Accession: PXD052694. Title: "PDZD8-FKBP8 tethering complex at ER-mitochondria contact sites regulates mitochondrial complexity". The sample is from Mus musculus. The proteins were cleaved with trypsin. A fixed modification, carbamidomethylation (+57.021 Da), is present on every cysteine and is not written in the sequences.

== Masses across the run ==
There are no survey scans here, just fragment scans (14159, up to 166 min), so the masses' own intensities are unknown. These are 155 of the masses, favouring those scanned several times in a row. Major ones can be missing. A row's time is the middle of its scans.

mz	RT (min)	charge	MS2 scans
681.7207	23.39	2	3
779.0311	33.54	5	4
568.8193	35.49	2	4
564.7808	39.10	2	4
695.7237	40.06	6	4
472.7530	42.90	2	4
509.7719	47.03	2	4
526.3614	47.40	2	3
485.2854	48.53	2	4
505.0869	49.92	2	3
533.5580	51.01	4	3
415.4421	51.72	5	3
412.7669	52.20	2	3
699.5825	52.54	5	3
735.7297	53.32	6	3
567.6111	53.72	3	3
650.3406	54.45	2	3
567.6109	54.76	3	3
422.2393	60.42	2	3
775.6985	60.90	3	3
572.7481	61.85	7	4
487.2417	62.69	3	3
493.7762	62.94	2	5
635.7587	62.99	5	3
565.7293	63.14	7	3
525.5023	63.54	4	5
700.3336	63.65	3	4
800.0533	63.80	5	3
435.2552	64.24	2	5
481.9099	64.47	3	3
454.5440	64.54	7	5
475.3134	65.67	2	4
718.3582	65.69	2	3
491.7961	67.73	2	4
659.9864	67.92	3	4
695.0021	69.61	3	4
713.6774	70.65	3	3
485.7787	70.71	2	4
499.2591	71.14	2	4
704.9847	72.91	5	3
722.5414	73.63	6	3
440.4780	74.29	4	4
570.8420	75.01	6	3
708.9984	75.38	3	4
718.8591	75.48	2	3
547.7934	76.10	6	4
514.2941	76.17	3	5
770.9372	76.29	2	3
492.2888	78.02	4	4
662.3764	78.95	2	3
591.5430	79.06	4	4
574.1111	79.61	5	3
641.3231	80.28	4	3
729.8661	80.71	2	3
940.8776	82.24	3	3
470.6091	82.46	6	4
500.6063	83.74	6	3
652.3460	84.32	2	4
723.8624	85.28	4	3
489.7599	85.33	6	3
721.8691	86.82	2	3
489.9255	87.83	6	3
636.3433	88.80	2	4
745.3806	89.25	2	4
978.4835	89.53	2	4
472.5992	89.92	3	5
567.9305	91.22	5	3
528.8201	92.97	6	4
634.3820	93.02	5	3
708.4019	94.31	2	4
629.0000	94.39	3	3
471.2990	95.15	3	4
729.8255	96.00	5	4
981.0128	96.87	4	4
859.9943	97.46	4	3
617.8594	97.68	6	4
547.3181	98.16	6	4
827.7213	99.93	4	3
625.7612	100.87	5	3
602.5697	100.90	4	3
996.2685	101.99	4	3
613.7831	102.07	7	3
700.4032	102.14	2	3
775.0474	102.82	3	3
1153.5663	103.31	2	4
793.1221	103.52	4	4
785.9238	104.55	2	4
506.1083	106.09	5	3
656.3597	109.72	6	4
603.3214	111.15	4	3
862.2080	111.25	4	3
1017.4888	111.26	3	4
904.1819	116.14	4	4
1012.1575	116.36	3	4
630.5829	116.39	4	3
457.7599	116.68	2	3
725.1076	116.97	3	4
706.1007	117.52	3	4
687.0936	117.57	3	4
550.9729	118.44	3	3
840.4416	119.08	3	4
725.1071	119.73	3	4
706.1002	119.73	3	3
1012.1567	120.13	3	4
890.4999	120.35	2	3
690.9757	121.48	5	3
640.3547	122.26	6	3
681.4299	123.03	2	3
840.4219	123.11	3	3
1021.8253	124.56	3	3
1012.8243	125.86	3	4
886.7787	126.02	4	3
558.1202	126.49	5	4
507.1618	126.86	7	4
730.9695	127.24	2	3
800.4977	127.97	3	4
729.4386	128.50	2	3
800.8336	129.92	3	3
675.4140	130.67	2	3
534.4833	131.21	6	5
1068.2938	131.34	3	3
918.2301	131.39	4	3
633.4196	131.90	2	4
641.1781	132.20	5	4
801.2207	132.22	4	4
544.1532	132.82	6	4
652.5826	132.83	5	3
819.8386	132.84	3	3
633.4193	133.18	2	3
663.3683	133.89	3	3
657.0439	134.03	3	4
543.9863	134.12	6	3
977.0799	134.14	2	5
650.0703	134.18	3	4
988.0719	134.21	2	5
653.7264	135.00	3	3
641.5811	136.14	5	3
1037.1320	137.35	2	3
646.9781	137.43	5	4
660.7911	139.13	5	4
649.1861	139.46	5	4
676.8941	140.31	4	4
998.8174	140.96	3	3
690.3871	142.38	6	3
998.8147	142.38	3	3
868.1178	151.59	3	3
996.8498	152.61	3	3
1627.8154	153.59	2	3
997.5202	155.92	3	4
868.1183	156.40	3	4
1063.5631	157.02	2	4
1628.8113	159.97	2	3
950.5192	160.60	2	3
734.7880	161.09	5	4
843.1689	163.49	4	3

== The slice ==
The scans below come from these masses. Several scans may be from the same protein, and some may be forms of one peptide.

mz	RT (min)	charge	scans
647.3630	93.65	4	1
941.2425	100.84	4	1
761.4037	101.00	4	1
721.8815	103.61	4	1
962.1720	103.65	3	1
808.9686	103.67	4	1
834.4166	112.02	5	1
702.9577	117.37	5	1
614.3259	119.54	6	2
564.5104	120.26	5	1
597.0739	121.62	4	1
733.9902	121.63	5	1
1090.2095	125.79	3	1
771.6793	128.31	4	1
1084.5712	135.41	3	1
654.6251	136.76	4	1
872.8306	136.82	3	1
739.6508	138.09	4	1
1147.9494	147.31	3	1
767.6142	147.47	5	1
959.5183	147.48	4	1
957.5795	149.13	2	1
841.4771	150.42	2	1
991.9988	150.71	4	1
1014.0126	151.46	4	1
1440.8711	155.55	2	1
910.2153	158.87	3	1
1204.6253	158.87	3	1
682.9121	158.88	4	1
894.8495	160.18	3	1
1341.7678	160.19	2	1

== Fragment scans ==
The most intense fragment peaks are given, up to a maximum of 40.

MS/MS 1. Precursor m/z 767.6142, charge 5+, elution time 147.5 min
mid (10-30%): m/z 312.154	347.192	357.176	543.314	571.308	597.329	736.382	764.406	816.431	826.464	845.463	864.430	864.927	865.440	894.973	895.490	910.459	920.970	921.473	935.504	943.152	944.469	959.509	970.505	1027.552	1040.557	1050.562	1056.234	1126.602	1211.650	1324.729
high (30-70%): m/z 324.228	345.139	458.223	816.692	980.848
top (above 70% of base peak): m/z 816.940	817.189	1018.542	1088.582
First choice: LTDQLPLIIVCDRFDFVHDLVLYLYRNNLQK - fairly confident
Peak identities: 312.154 b3-H2O, 324.228 internal-LPL, 345.139 internal-TDQ, 357.176 internal-DQL, 458.223 b4, 543.314 a5, 571.308 b5, 764.406 b7-NH3, 826.464 y13++, 935.504 y7, 943.152 y22+++, 980.848 y23+++, 1018.542 y24+++, 1056.234 y25+++, 1088.582 y26+++, 1211.650 y9, 1324.729 y10

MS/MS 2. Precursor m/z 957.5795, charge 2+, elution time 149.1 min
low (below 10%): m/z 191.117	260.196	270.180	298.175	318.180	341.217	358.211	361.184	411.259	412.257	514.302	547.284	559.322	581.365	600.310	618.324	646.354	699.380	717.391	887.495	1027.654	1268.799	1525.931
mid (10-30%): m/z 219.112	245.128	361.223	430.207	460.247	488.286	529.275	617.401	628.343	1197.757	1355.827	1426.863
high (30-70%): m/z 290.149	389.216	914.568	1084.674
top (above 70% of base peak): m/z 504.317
First choice: AFAVVASALGIPSLLPFLK - confident
Peak identities: 191.117 a2, 219.112 b2, 245.128 internal-PF, 260.196 y2, 270.180 internal-AVV, 290.149 b3, 298.175 internal-IPS, 318.180 internal-FAV, 341.217 internal-AVVA, 358.211 internal-LPF, 361.223 a4, 389.216 b4, 411.259 internal-IPSL, 488.286 b5, 504.317 y4, 559.322 b6, 617.401 y5, 628.343 b7-H2O, 646.354 b7, 699.380 b8-H2O, 717.391 b8, 887.495 b10, 914.568 y8, 1027.654 y9, 1084.674 y10, 1197.757 y11, 1268.799 y12, 1355.827 y13, 1426.863 y14, 1525.931 y15

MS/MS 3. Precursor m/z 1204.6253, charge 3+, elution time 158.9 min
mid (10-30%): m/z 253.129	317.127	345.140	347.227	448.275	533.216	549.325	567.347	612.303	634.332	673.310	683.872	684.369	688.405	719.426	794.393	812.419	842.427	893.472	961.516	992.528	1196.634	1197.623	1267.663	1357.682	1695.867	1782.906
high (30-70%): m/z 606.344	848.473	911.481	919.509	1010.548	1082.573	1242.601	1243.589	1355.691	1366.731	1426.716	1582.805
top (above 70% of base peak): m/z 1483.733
First choice: EAGSPGLSLVVWAVCGVFSIVGALCYAELGTTISK - confident
Peak identities: 317.127 internal-VCG, 345.140 b4, 347.227 y3, 448.275 y4, 549.325 y5, 567.347 internal-PGLSLV, 606.344 y6, 612.303 b7, 719.426 y7, 794.393 b9-H2O, 812.419 b9, 848.473 y8, 893.472 b10-H2O, 911.481 b10, 919.509 y9, 992.528 b11-H2O, 1010.548 b11, 1082.573 y10, 1196.634 b12, 1242.601 y11, 1267.663 b13, 1355.691 y12, 1366.731 b14, 1426.716 y13, 1483.733 y14, 1582.805 y15, 1695.867 y16, 1782.906 y17

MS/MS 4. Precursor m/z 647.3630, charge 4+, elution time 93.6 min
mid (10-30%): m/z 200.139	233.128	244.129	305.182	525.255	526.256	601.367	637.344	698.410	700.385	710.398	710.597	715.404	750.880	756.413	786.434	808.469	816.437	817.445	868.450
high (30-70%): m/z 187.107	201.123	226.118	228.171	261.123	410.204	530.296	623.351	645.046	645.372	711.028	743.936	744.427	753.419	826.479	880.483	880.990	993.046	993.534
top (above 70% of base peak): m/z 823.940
First choice: VKPYLPQICGTVLWRLNNKSAK selected as M+1 - leaning; else VKPYLPQ[Deamidated]ICGTVLWRLNNKSAK - doubtful
Peak identities, taking the likeliest candidate: 200.139 y2-H2O, 201.123 y2-NH3, 228.171 b2, 305.182 y3, 530.296 y5-NH3, 601.367 b5, 698.410 b6, 715.404 y12++, 743.936 y13++, 808.469 b7-H2O, 823.940 y14++, 826.479 b7, 880.483 y15++, 880.990 y15++ iso1, 993.046 y17++

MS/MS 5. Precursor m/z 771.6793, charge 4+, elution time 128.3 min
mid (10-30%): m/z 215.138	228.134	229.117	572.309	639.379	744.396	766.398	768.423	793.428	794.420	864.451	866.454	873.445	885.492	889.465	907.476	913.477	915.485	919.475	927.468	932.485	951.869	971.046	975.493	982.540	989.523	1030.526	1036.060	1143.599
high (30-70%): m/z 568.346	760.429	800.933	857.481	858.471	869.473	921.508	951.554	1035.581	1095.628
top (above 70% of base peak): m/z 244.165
First choice: KMDDKALLVEVQLLESKTYHALSNLPK - fairly confident
Peak identities: 244.165 y2, 572.309 b10++, 744.396 y13++, 800.933 y14++, 857.481 y15++, 915.485 b8, 921.508 y16++, 971.046 b17++, 1035.581 y18++, 1143.599 b10

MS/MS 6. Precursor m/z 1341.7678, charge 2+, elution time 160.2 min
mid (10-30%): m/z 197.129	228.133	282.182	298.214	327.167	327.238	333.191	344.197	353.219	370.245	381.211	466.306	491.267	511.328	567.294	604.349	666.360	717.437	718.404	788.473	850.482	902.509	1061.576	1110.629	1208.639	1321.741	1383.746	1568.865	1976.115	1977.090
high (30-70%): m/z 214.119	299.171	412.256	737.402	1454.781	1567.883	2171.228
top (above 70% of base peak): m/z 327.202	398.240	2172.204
First choice: VNLALPVFFILACLFLIAVSFWK selected as M+1 - confident
Peak identities: 197.129 internal-PV, 214.119 b2, 228.133 internal-NL, 282.182 internal-ALP, 298.214 internal-LAL, 299.171 internal-NLA, 327.202 b3, 333.191 y2, 344.197 internal-PVF, 370.245 a4, 381.211 b4-NH3, 398.240 b4, 412.256 internal-NLAL, 491.267 internal-PVFF, 511.328 b5, 567.294 y4, 604.349 internal-PVFFI, 666.360 y5, 717.437 internal-PVFFIL, 737.402 y6, 850.482 y7, 1110.629 y9, 1383.746 y11, 1454.781 y12, 1567.883 y13, 2171.228 y18

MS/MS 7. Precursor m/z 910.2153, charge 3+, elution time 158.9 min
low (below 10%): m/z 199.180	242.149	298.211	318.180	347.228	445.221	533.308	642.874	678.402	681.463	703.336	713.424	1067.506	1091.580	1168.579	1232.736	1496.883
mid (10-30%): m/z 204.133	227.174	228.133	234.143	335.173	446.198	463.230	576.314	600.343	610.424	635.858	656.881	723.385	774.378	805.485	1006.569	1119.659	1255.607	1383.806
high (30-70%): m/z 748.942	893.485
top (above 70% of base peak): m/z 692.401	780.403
First choice: VQDAFAAAKLLALALIILLGFIQMGK - confident
Peak identities: 199.180 internal-LL-CO, 204.133 y2, 227.174 internal-LL, 228.133 b2, 242.149 internal-IQ, 298.211 internal-LLA, 318.180 internal-LGF, 335.173 y3, 445.221 y4-H2O, 463.230 y4, 576.314 y5, 600.343 b12++, 656.881 b13++, 692.401 b14++, 703.336 b7, 723.385 y6, 748.942 b15++, 774.378 b8, 780.403 y7, 805.485 b16++, 893.485 y8, 1006.569 y9, 1119.659 y10, 1232.736 y11, 1383.806 b14, 1496.883 b15
Probable second peptide in the scan: KYSVWIGGSILASLSTFQQMWISK (3+), giving 234.143 y2, 347.228 y3, 533.308 y4, 1091.580 b10, 1168.579 y9, 1255.607 y10

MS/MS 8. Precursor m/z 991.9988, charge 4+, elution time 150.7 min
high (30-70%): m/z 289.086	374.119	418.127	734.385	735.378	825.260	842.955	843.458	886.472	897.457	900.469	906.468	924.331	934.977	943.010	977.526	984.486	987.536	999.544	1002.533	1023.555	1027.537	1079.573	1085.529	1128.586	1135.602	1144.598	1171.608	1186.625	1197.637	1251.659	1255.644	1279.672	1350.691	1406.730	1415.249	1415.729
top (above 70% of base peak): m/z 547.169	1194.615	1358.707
First choice: [Acetyl]-MDEEYDVIVLGTGLTECILSGIMSVNGKKVLHMDR - fairly confident
Peak identities: 289.086 b2, 374.119 internal-DEE, 418.127 b3, 547.169 b4, 825.260 b6, 842.955 y15++, 843.458 y15++ iso1, 886.472 y16++, 924.331 b7, 943.010 y17++, 999.544 y18++, 1079.573 y19++, 1194.615 y21++, 1197.637 y10, 1279.672 y23++, 1358.707 y25++, 1406.730 y26-NH3++, 1415.249 y26++

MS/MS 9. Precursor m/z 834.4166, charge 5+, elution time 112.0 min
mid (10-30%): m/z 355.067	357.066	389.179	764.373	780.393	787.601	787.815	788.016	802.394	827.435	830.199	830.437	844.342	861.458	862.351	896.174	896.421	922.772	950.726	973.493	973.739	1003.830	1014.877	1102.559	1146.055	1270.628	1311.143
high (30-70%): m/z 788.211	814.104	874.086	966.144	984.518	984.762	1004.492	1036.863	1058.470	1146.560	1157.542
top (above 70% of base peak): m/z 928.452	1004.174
First choice: YPSSNPESPVVILYSEIGHEEFSNIHHQLISKSNEGK selected as M+2 - tentative; else YPSSNPESPVVILYSEIGHEEFSN[Deamidated]IHHQLISKSNEGK selected as M+1 - doubtful
Either deamidation, or the instrument picked a heavier isotope.
Peak identities, taking the likeliest candidate: 764.373 y20+++, 844.342 b8-H2O, 862.351 b8, 874.086 y23+++, 928.452 y24+++, 966.144 y25+++, 1003.830 y26+++, 1036.863 y27+++, 1058.470 b10, 1146.055 y20++, 1146.560 y20++ iso1, 1157.542 b11, 1270.628 b12

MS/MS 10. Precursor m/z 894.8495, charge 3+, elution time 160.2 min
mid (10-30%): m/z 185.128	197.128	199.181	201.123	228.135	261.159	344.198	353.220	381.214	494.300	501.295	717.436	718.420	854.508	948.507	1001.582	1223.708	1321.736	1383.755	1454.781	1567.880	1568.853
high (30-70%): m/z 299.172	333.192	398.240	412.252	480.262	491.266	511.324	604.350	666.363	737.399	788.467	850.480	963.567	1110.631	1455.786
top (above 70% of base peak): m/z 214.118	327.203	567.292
First choice: VNLALPVFFILACLFLIAVSFWK selected as M+1 - confident
Peak identities: 185.128 internal-LA, 197.128 internal-PV, 214.118 b2, 228.135 internal-NL, 261.159 internal-FI, 299.172 internal-NLA, 327.203 b3, 333.192 y2, 344.198 internal-PVF, 381.214 b4-NH3, 398.240 b4, 412.252 internal-NLAL, 480.262 y3, 491.266 internal-PVFF, 494.300 b5-NH3, 511.324 b5, 567.292 y4, 604.350 internal-PVFFI, 666.363 y5, 717.436 internal-PVFFIL, 737.399 y6, 850.480 y7, 854.508 b8, 963.567 y8, 1001.582 b9, 1110.631 y9, 1223.708 y10, 1383.755 y11, 1454.781 y12, 1455.786 y12 iso1, 1567.880 y13

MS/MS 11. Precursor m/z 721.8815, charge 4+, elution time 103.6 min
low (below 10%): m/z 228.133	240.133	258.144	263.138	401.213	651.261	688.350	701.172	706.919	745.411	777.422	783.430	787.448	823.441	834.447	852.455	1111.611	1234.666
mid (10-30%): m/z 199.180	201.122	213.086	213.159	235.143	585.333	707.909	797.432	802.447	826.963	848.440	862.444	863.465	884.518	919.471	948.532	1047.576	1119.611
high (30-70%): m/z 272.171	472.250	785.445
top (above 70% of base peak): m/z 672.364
First choice: IGSCTQQDVELHVQ[Deamidated]KIYVISLAEPR - tentative; else IGSCTQQDVELHVQKIYVISLAEPR selected as M+1 - doubtful; else IGSCTQQ[Deamidated]DVELHVQKIYVISLAEPR - doubtful
Either deamidation, or the instrument picked a heavier isotope.
Peak identities, taking the likeliest candidate: 201.122 internal-IS, 213.159 internal-VI, 235.143 internal-YV-CO, 240.133 b3-H2O, 258.144 b3, 263.138 internal-YV, 272.171 y2, 401.213 y3, 472.250 y4, 585.333 y5, 672.364 y6, 785.445 y7, 884.518 y8, 948.532 y16++, 1047.576 y9, 1119.611 y19++

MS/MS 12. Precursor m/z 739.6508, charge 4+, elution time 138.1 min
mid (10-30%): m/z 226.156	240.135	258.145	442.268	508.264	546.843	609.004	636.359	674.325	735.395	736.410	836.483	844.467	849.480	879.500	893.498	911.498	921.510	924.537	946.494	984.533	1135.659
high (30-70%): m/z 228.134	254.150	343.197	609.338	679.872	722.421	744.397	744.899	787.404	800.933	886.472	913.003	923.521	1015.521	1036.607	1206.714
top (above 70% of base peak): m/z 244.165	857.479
Against scan 5, the neutral mass is about 128.11 Da lighter. The peaks in common include scan 5's y2, y13++, y14++, y15++ and y16++. Shifted by that mass, divided by the ion's charge: that scan's b10++ to 508.264 (b9++ here).
First choice: MDDKALLVEVQLLESKTYHALSNLPK - fairly confident
Peak identities: 226.156 y2-H2O, 228.134 internal-VQ, 244.165 y2, 508.264 b9++, 636.359 y11++, 674.325 b6, 679.872 y12++, 735.395 precursor-NH3++++, 744.397 y13++, 744.899 y13++ iso1, 787.404 b7, 800.933 y14++, 857.479 y15++, 879.500 y8, 886.472 b8, 913.003 y16-NH3++, 921.510 y16++, 1015.521 b9

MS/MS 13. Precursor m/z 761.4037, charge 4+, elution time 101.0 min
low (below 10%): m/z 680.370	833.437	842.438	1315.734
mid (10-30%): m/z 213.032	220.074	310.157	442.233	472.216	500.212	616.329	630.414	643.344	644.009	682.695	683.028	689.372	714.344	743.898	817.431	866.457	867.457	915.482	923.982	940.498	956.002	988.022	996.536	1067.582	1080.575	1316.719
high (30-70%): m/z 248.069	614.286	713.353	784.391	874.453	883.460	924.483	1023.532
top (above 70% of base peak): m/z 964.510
First choice: GKQCFLVLRQQQFNVQALVAVGDHASK selected as M+1 - confident
Peak identities: 442.233 y4, 614.286 y6, 616.329 b15+++, 682.695 b17+++, 683.028 b17+++ iso1, 713.353 y7, 743.898 b12++, 784.391 y8, 817.431 b13++, 833.437 b7, 842.438 y16++, 867.457 b23+++, 874.453 b14++, 883.460 y9, 915.482 b15-NH3++, 923.982 b15++, 924.483 b15++ iso1, 988.022 b16++, 996.536 y10, 1023.532 b17++, 1067.582 y11

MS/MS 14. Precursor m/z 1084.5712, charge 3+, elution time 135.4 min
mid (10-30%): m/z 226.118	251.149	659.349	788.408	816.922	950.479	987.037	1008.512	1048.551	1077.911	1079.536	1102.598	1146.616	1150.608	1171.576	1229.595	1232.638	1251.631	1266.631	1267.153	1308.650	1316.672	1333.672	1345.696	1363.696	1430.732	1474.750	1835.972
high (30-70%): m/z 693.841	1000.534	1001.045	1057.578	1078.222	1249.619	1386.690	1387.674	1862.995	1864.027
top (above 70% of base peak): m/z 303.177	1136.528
First choice: LLYNNVSN[Deamidated]FGRLASTLVHLGEYQAAVDGAR selected as M+2 - leaning; else LLYN[Deamidated]NVSNFGRLASTLVHLGEYQAAVDGAR selected as M+2 - doubtful; else LLYNN[Deamidated]VSNFGRLASTLVHLGEYQAAVDGAR selected as M+2 - doubtful
Peak identities, taking the likeliest candidate: 251.149 internal-HL, 303.177 y3, 659.349 y7, 693.841 y13++, 950.479 y9, 1001.045 b18++, 1008.512 y28+++, 1048.551 b19-H2O++, 1057.578 b19++, 1078.222 precursor-NH3+++, 1136.528 y11, 1150.608 b21++, 1249.619 y12, 1267.153 y24++, 1316.672 y25++, 1386.690 y13, 1430.732 y27++, 1864.027 b17

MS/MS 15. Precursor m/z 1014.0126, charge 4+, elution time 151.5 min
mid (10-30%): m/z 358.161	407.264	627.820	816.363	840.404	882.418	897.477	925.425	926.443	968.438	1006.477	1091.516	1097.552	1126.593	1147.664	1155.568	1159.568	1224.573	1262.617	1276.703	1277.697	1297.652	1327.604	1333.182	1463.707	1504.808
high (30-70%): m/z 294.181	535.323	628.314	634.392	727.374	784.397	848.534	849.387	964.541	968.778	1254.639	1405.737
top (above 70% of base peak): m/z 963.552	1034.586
First choice: HLTEFVGLDIEMAFNYHYHEVVEEIADTLVQIFK selected as M+3 - confident
Peak identities: 294.181 y2, 358.161 internal-DIE, 407.264 y3, 535.323 y4, 627.820 b11++, 628.314 b5, 634.392 y5, 727.374 b6, 784.397 b7, 816.363 b20+++, 848.534 y7, 849.387 b21+++, 882.418 b22+++, 897.477 b8, 925.425 b23+++, 963.552 y8, 968.438 b24+++, 968.778 b24+++ iso1, 1034.586 y9, 1147.664 y10, 1254.639 b11, 1276.703 y11, 1277.697 y11 iso1, 1297.652 y21++, 1333.182 y22++, 1405.737 y12, 1504.808 y13

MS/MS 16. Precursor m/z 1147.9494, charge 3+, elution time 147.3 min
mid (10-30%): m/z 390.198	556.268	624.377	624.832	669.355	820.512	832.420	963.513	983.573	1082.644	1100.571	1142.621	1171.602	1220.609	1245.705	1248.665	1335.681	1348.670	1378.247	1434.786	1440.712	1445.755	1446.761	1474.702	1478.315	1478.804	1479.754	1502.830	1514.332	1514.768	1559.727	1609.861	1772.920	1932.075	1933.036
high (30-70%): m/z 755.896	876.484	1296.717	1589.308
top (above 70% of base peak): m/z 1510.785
First choice: LGSSAASLYPVLHFLLYVPELAHSPLYIQDK - fairly confident
Peak identities: 390.198 y3, 556.268 b7-H2O, 669.355 b8-H2O, 755.896 y13++, 832.420 b9-H2O, 876.484 y7, 963.513 y8, 1100.571 y9, 1171.602 y10, 1378.247 y23++, 1434.786 y24++, 1478.315 y25++, 1478.804 y25++ iso1, 1510.785 y13, 1609.861 y14, 1772.920 y15, 1932.075 b18

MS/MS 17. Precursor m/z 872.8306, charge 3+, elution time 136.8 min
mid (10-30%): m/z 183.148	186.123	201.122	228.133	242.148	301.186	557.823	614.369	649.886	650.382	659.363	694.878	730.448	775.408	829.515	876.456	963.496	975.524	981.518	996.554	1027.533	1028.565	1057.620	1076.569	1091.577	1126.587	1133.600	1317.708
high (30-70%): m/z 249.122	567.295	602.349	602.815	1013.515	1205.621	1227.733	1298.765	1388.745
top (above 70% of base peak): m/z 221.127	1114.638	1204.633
First choice: AETARLSSFIGAIAIGDLVKSTLGPK selected as M+1 - fairly confident
Peak identities: 201.122 internal-LS, 242.148 internal-IGA, 301.186 y3, 557.823 y11++, 567.295 b11++, 602.349 y6, 602.815 b12++, 614.369 y12++, 649.886 y13++, 650.382 y13++ iso1, 659.363 b13++, 694.878 b14++, 730.448 y7, 829.515 y8, 963.496 b9, 1057.620 y10, 1076.569 b10, 1114.638 y11, 1133.600 b11, 1204.633 b12, 1227.733 y12, 1298.765 y13, 1317.708 b13, 1388.745 b14

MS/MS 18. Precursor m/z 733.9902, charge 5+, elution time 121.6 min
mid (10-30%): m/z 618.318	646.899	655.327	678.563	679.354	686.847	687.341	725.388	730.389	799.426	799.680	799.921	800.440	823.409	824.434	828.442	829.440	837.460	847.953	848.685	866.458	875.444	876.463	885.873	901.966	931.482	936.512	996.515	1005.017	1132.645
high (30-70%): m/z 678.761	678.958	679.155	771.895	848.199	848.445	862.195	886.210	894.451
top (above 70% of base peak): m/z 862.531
First choice: FGAPPHAGGGIGLERVTMLFLGLHNVRQTSMFPR selected as M+2 - tentative
Peak identities: 618.318 y10++, 678.563 y31^5, 678.761 y31^5 iso1, 678.958 y31^5 iso2, 679.155 y31^5 iso3, 686.847 y11++, 771.895 y13++, 828.442 y14++, 848.445 b25+++, 901.966 y15++, 931.482 b19++, 996.515 b20-NH3++, 1005.017 b20++

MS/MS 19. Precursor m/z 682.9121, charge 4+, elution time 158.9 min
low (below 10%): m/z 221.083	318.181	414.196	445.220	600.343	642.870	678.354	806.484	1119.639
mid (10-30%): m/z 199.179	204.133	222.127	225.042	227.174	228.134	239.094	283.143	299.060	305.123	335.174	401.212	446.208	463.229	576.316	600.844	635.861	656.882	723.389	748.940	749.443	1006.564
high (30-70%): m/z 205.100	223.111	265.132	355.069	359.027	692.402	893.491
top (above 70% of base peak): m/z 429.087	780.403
Same neutral mass as scan 7, in a different charge state and at about the same time. Recurring here: scan 7's y3, y4, y5, y6, y7, y8, y9 and y10.
First choice: VQDAFAAAKLLALALIILLGFIQMGK - confident
Peak identities: 199.179 internal-LL-CO, 204.133 y2, 227.174 internal-LL, 228.134 b2, 318.181 internal-LGF, 335.174 y3, 414.196 b4, 445.220 y4-H2O, 446.208 y4-NH3, 463.229 y4, 576.316 y5, 600.343 b12++, 600.844 b12++ iso1, 656.882 b13++, 692.402 b14++, 723.389 y6, 748.940 b15++, 749.443 b15++ iso1, 780.403 y7, 893.491 y8, 1006.564 y9, 1119.639 y10

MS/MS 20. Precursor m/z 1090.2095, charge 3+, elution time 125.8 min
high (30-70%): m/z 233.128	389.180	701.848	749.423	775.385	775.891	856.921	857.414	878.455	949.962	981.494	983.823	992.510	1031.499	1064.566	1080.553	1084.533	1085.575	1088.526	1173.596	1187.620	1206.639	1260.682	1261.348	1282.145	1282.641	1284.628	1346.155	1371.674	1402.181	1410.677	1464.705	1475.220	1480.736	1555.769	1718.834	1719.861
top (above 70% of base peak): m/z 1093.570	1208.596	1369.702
First choice: GYVKEQFAWRHFYWYLTNEGIQYLR selected as M+1 - confident
Peak identities: 701.848 b11++, 749.423 y6, 775.385 b12++, 775.891 b12++ iso1, 856.921 b13++, 878.455 y7, 949.962 b14++, 992.510 y8, 1031.499 b15++, 1093.570 y9, 1206.639 y10, 1208.596 y18++, 1282.145 y19++, 1282.641 y19++ iso1, 1346.155 y20++, 1369.702 y11, 1402.181 y21-NH3++, 1410.677 y21++, 1555.769 y12, 1718.834 y13

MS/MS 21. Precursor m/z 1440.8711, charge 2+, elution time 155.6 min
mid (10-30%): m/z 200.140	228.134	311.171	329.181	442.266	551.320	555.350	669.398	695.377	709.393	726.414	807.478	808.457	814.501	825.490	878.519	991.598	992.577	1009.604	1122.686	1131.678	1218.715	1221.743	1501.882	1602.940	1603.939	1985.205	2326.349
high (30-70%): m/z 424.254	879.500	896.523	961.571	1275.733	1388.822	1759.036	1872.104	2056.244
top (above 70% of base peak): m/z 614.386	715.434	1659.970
First choice: NITLLNGVAIIVGTIIGSGIFVTPTGVLK - fairly confident
Peak identities: 200.140 a2, 228.134 b2, 311.171 b3-H2O, 329.181 b3, 424.254 b4-H2O, 442.266 b4, 555.350 b5, 614.386 y6, 669.398 b6, 709.393 b7-NH3, 715.434 y7, 726.414 b7, 807.478 b8-H2O, 808.457 b8-NH3, 814.501 y8, 825.490 b8, 878.519 b9-H2O, 879.500 b9-NH3, 896.523 b9, 961.571 y9, 991.598 b10-H2O, 992.577 b10-NH3, 1009.604 b10, 1122.686 b11, 1131.678 y11, 1218.715 y12, 1221.743 b12, 1275.733 y13, 1388.822 y14, 1501.882 y15, 1602.940 y16, 1603.939 y16 iso1, 1659.970 y17, 1759.036 y18, 1872.104 y19, 1985.205 y20, 2056.244 y21, 2326.349 y24

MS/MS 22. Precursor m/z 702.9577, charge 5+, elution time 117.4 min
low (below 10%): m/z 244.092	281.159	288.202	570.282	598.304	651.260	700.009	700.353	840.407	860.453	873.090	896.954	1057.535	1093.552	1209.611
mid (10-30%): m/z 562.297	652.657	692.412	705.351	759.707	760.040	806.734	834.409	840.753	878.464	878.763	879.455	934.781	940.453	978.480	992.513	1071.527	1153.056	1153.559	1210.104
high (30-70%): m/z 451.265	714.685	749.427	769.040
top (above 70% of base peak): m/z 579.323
First choice: SRGYVKEQFAWRHFYWYLTNEGIQYLR - fairly confident
Peak identities: 244.092 internal-NE, 288.202 y2, 451.265 y3, 562.297 y4-NH3, 579.323 y4, 598.304 b14+++, 652.657 b15+++, 692.412 y5, 714.685 b16+++, 749.427 y6, 769.040 b17+++, 806.734 b18+++, 840.407 b19+++, 860.453 y7-H2O, 878.464 y7, 896.954 b14++, 940.453 b22+++, 978.480 b15++, 992.513 y8, 1071.527 b16++, 1093.552 y9, 1153.056 b17++, 1153.559 b17++ iso1, 1209.611 b18++, 1210.104 b18++ iso1

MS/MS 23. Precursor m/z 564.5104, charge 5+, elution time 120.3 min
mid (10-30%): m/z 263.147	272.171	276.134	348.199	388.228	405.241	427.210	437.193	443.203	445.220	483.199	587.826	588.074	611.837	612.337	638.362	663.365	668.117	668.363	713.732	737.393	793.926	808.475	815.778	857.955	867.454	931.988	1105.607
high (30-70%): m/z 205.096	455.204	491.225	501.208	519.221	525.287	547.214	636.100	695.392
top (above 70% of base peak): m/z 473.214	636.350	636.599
First choice: FGAPPHAGGGIGLERVTMLFLGLHNVR selected as M+2 - fairly confident
Peak identities: 205.096 b2, 263.147 y4++, 276.134 b3, 348.199 y6++, 388.228 y3, 525.287 y4, 695.392 y6, 713.732 y20+++, 808.475 y7, 1105.607 y21++

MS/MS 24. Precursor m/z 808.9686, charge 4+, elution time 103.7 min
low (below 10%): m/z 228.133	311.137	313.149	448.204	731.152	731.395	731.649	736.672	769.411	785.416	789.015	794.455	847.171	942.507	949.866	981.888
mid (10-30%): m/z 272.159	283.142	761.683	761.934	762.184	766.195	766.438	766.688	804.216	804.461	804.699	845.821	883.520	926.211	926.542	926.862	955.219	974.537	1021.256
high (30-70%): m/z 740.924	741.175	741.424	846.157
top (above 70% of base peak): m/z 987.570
First choice: unknown

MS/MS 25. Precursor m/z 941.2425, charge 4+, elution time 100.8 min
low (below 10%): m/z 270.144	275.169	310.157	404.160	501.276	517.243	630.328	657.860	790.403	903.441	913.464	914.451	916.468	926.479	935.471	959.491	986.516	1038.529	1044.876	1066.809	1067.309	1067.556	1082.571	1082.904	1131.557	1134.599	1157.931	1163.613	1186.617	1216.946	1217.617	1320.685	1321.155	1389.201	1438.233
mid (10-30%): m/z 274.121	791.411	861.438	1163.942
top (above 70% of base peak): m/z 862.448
First choice: LCSGVLGTVVHGKVLQYYQESEKPEELGSVTVQK - fairly confident
Peak identities: 274.121 b2, 275.169 y2, 404.160 internal-CSGV, 517.243 b5, 630.328 b6, 657.860 y12++, 861.438 y22+++, 986.516 b10, 1044.876 y28+++, 1082.571 y29+++, 1082.904 y29+++ iso1, 1134.599 y31+++, 1163.613 y32+++, 1163.942 y32+++ iso1, 1186.617 y11, 1216.946 y33+++, 1438.233 y25++

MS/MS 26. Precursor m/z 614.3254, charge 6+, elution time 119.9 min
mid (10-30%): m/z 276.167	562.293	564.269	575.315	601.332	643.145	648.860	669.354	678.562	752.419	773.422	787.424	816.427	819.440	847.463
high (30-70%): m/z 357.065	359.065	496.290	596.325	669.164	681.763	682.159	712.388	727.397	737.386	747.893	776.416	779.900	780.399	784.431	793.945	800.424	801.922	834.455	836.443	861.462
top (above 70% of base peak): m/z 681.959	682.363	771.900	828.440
First choice: FGAPPHAGGGIGLERVTMLFLGLHNVRQTSM[Oxidation]FPR selected as M+1 - doubtful; else FGAPPHAGGGIGLERVTM[Oxidation]LFLGLHNVRQTSMFPR selected as M+1 - doubtful
Same sequence; the site is what is uncertain.
Peak identities, taking the likeliest candidate: 779.900 y13++, 780.399 y13++ iso1, 800.424 b17-H2O++, 836.443 y14++

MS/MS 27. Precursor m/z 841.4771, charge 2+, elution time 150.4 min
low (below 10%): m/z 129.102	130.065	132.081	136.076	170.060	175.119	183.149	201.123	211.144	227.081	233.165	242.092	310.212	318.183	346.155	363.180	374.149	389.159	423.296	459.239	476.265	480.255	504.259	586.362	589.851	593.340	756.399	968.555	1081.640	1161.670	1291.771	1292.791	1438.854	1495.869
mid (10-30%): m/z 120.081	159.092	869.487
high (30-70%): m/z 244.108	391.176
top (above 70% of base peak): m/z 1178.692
First choice: WGFIPLVIYLGFTR - confident
Peak identities: 120.081 immonium F, 136.076 immonium Y, 159.092 immonium W, 175.119 y1, 183.149 internal-IP-CO, 211.144 internal-IP, 244.108 b2, 310.212 internal-PLV, 318.183 internal-GFI, 363.180 a3, 391.176 b3, 423.296 internal-IPLV, 476.265 y8-NH3++, 480.255 y4, 504.259 b4, 586.362 internal-PLVIY, 589.851 y10++, 593.340 y5, 756.399 y6, 869.487 y7, 968.555 y8, 1081.640 y9, 1161.670 y10-NH3, 1178.692 y10, 1291.771 y11, 1438.854 y12, 1495.869 y13

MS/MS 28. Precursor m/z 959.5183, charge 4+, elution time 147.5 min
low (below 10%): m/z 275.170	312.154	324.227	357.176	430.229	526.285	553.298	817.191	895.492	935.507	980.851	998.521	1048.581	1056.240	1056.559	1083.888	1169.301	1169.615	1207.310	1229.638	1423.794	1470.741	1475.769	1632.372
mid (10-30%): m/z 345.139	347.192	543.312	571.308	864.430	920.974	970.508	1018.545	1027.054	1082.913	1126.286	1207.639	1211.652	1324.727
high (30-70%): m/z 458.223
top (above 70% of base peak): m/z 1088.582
First choice: LTDQLPLIIVCDRFDFVHDLVLYLYRNNLQK selected as M+1 - fairly confident
Peak identities: 275.170 y2, 312.154 b3-H2O, 324.227 internal-LPL, 345.139 internal-TDQ, 357.176 internal-DQL, 430.229 a4, 458.223 b4, 543.312 a5, 553.298 b5-H2O, 571.308 b5, 935.507 y7, 980.851 y23+++, 1018.545 y24+++, 1048.581 y8, 1056.240 y25+++, 1088.582 y26+++, 1126.286 y27+++, 1207.310 y29+++, 1207.639 y29+++ iso1, 1211.652 y9, 1324.727 y10, 1423.794 y11, 1470.741 y23++, 1632.372 y26++

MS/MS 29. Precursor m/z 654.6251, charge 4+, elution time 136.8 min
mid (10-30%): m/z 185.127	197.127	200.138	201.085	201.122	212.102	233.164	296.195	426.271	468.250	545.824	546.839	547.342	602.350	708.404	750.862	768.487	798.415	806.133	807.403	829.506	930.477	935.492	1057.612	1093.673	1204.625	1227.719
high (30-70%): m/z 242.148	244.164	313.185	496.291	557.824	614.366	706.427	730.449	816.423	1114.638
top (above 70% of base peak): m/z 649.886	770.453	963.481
First choice: AETARLSSFIGAIAIGDLVKSTLGPK - confident
Peak identities: 185.127 internal-AI, 201.085 b2, 201.122 internal-LS, 242.148 internal-IGA, 244.164 y2, 313.185 internal-GAIA, 557.824 y11++, 602.350 y6, 614.366 y12++, 649.886 y13++, 706.427 y14++, 730.449 y7, 770.453 y16++, 798.415 b8-H2O, 816.423 b8, 829.506 y8, 935.492 a9, 963.481 b9, 1057.612 y10, 1114.638 y11, 1204.625 b12, 1227.719 y12

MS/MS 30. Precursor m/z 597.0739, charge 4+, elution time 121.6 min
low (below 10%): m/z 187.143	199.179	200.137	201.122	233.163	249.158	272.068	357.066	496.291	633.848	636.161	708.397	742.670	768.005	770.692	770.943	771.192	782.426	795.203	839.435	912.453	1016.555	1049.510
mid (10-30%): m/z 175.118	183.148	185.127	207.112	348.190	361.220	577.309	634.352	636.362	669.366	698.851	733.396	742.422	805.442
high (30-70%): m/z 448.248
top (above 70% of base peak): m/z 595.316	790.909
First choice: ALYLAHLAYHLAQDPLFSSVR - confident
Peak identities: 175.118 y1, 185.127 b2, 348.190 b3, 361.220 y3, 448.248 y4, 577.309 b10++, 595.316 y5, 633.848 b11++, 634.352 b11++ iso1, 669.366 b6, 708.397 y6, 733.396 b13++, 790.909 b14++, 839.435 b15++, 1016.555 b9

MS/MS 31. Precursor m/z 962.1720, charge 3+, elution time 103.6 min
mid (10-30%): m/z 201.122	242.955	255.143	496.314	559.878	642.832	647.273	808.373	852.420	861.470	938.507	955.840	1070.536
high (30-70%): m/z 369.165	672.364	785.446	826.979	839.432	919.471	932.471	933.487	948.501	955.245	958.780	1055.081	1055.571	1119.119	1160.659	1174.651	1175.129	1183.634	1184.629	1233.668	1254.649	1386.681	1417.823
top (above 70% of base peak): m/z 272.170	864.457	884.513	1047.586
First choice: IGSCTQQDVELHVQKIYVISLAEPR selected as M+1 - fairly confident
Peak identities: 201.122 internal-IS, 255.143 y2-NH3, 272.170 y2, 647.273 b6, 672.364 y6, 785.446 y7, 826.979 y14++, 884.513 y8, 1047.586 y9, 1055.081 y18++, 1119.119 y19++, 1160.659 y10, 1233.668 y21++

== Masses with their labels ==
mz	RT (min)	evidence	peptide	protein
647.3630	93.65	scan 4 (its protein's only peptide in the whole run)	VKPYLPQICGTVLWRLNNKSAK selected as M+1 (modification uncertain)	Sf3b1 (rests on one peptide)
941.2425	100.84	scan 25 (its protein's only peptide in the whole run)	LCSGVLGTVVHGKVLQYYQESEKPEELGSVTVQK	Mtch2 (rests on one peptide)
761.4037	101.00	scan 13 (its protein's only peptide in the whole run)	GKQCFLVLRQQQFNVQALVAVGDHASK selected as M+1	Dars1 (rests on one peptide)
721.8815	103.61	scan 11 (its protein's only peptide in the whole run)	IGSCTQQDVELHVQ[Deamidated]KIYVISLAEPR (uncertain)	Dars1 (rests on one peptide)
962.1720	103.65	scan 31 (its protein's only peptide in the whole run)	IGSCTQQDVELHVQKIYVISLAEPR selected as M+1	Dars1 (rests on one peptide)
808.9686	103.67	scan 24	unlabelled	-
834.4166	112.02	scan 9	YPSSNPESPVVILYSEIGHEEFSNIHHQLISKSNEGK selected as M+2 (only a guess)	Uggt1, if the peptide is right
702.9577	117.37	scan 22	SRGYVKEQFAWRHFYWYLTNEGIQYLR	Rps10
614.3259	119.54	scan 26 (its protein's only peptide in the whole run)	FGAPPHAGGGIGLERVTMLFLGLHNVRQTSM[Oxidation]FPR selected as M+1 (only a guess)	Dars1, if the peptide is right (rests on one peptide)
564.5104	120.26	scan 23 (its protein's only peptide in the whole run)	FGAPPHAGGGIGLERVTMLFLGLHNVR selected as M+2	Dars1 (rests on one peptide)
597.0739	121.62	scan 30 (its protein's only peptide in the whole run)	ALYLAHLAYHLAQDPLFSSVR	Nol6 (rests on one peptide)
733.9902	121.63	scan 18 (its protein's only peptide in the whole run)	FGAPPHAGGGIGLERVTMLFLGLHNVRQTSMFPR selected as M+2 (uncertain)	Dars1, if the peptide is right (rests on one peptide)
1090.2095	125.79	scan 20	GYVKEQFAWRHFYWYLTNEGIQYLR selected as M+1	Rps10
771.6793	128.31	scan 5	KMDDKALLVEVQLLESKTYHALSNLPK	Psmd11
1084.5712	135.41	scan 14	LLYNNVSN[Deamidated]FGRLASTLVHLGEYQAAVDGAR selected as M+2 (uncertain)	Cltc
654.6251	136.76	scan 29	AETARLSSFIGAIAIGDLVKSTLGPK	Cct2
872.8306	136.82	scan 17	AETARLSSFIGAIAIGDLVKSTLGPK selected as M+1	Cct2
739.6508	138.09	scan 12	MDDKALLVEVQLLESKTYHALSNLPK	Psmd11
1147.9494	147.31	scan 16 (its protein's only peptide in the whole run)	LGSSAASLYPVLHFLLYVPELAHSPLYIQDK	Pigs (rests on one peptide)
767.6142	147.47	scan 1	LTDQLPLIIVCDRFDFVHDLVLYLYRNNLQK	Cltc
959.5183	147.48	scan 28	LTDQLPLIIVCDRFDFVHDLVLYLYRNNLQK selected as M+1	Cltc
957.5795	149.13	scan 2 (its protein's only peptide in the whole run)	AFAVVASALGIPSLLPFLK	Sf3b1 (rests on one peptide)
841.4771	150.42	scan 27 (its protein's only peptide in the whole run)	WGFIPLVIYLGFTR	Tomm7 (rests on one peptide)
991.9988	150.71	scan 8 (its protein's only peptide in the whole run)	[Acetyl]-MDEEYDVIVLGTGLTECILSGIMSVNGKKVLHMDR	Gdi1 (rests on one peptide)
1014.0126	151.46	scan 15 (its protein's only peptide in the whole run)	HLTEFVGLDIEMAFNYHYHEVVEEIADTLVQIFK selected as M+3	Dars1 (rests on one peptide)
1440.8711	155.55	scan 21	NITLLNGVAIIVGTIIGSGIFVTPTGVLK	Slc7a5
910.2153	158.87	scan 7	VQDAFAAAKLLALALIILLGFIQMGK	Slc7a5
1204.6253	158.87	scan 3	EAGSPGLSLVVWAVCGVFSIVGALCYAELGTTISK	Slc7a5
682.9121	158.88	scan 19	VQDAFAAAKLLALALIILLGFIQMGK	Slc7a5
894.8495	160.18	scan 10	VNLALPVFFILACLFLIAVSFWK selected as M+1	Slc7a5
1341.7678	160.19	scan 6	VNLALPVFFILACLFLIAVSFWK selected as M+1	Slc7a5

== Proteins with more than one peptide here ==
- Scans 1, 14 and 28: 2 peptides of Clathrin heavy chain 1 (Cltc, Q68FD5). These scans cover residues 768-798 and 1216-1245 of its 1675 residues.
- Scans 2 and 4: 2 peptides of Splicing factor 3B subunit 1 (Sf3b1, Q99NB9). These scans cover residues 631-649 and 925-946 of its 1304 residues.
- Scans 3, 6, 7, 10, 19 and 21: 4 peptides of Large neutral amino acids transporter small subunit 1 (Slc7a5, Q9Z127). These scans cover residues 50-113, 197-222 and 436-458 of its 512 residues.
- Scans 5 and 12: 2 peptides of 26S proteasome non-ATPase regulatory subunit 11 (Psmd11, Q8BG32). These scans cover residues 159-185 of its 422 residues.
- Scans 11, 13, 15, 23 and 31: 4 peptides of Aspartate--tRNA ligase, cytoplasmic (Dars1, Q922B2). These scans cover residues 73-99, 127-151, 282-315 and 461-487 of its 501 residues. Scans 18 and 26 may belong here too.
- Scans 20 and 22: 2 peptides of Small ribosomal subunit protein eS10 (Rps10, P63325). These scans cover residues 54-80 of its 165 residues.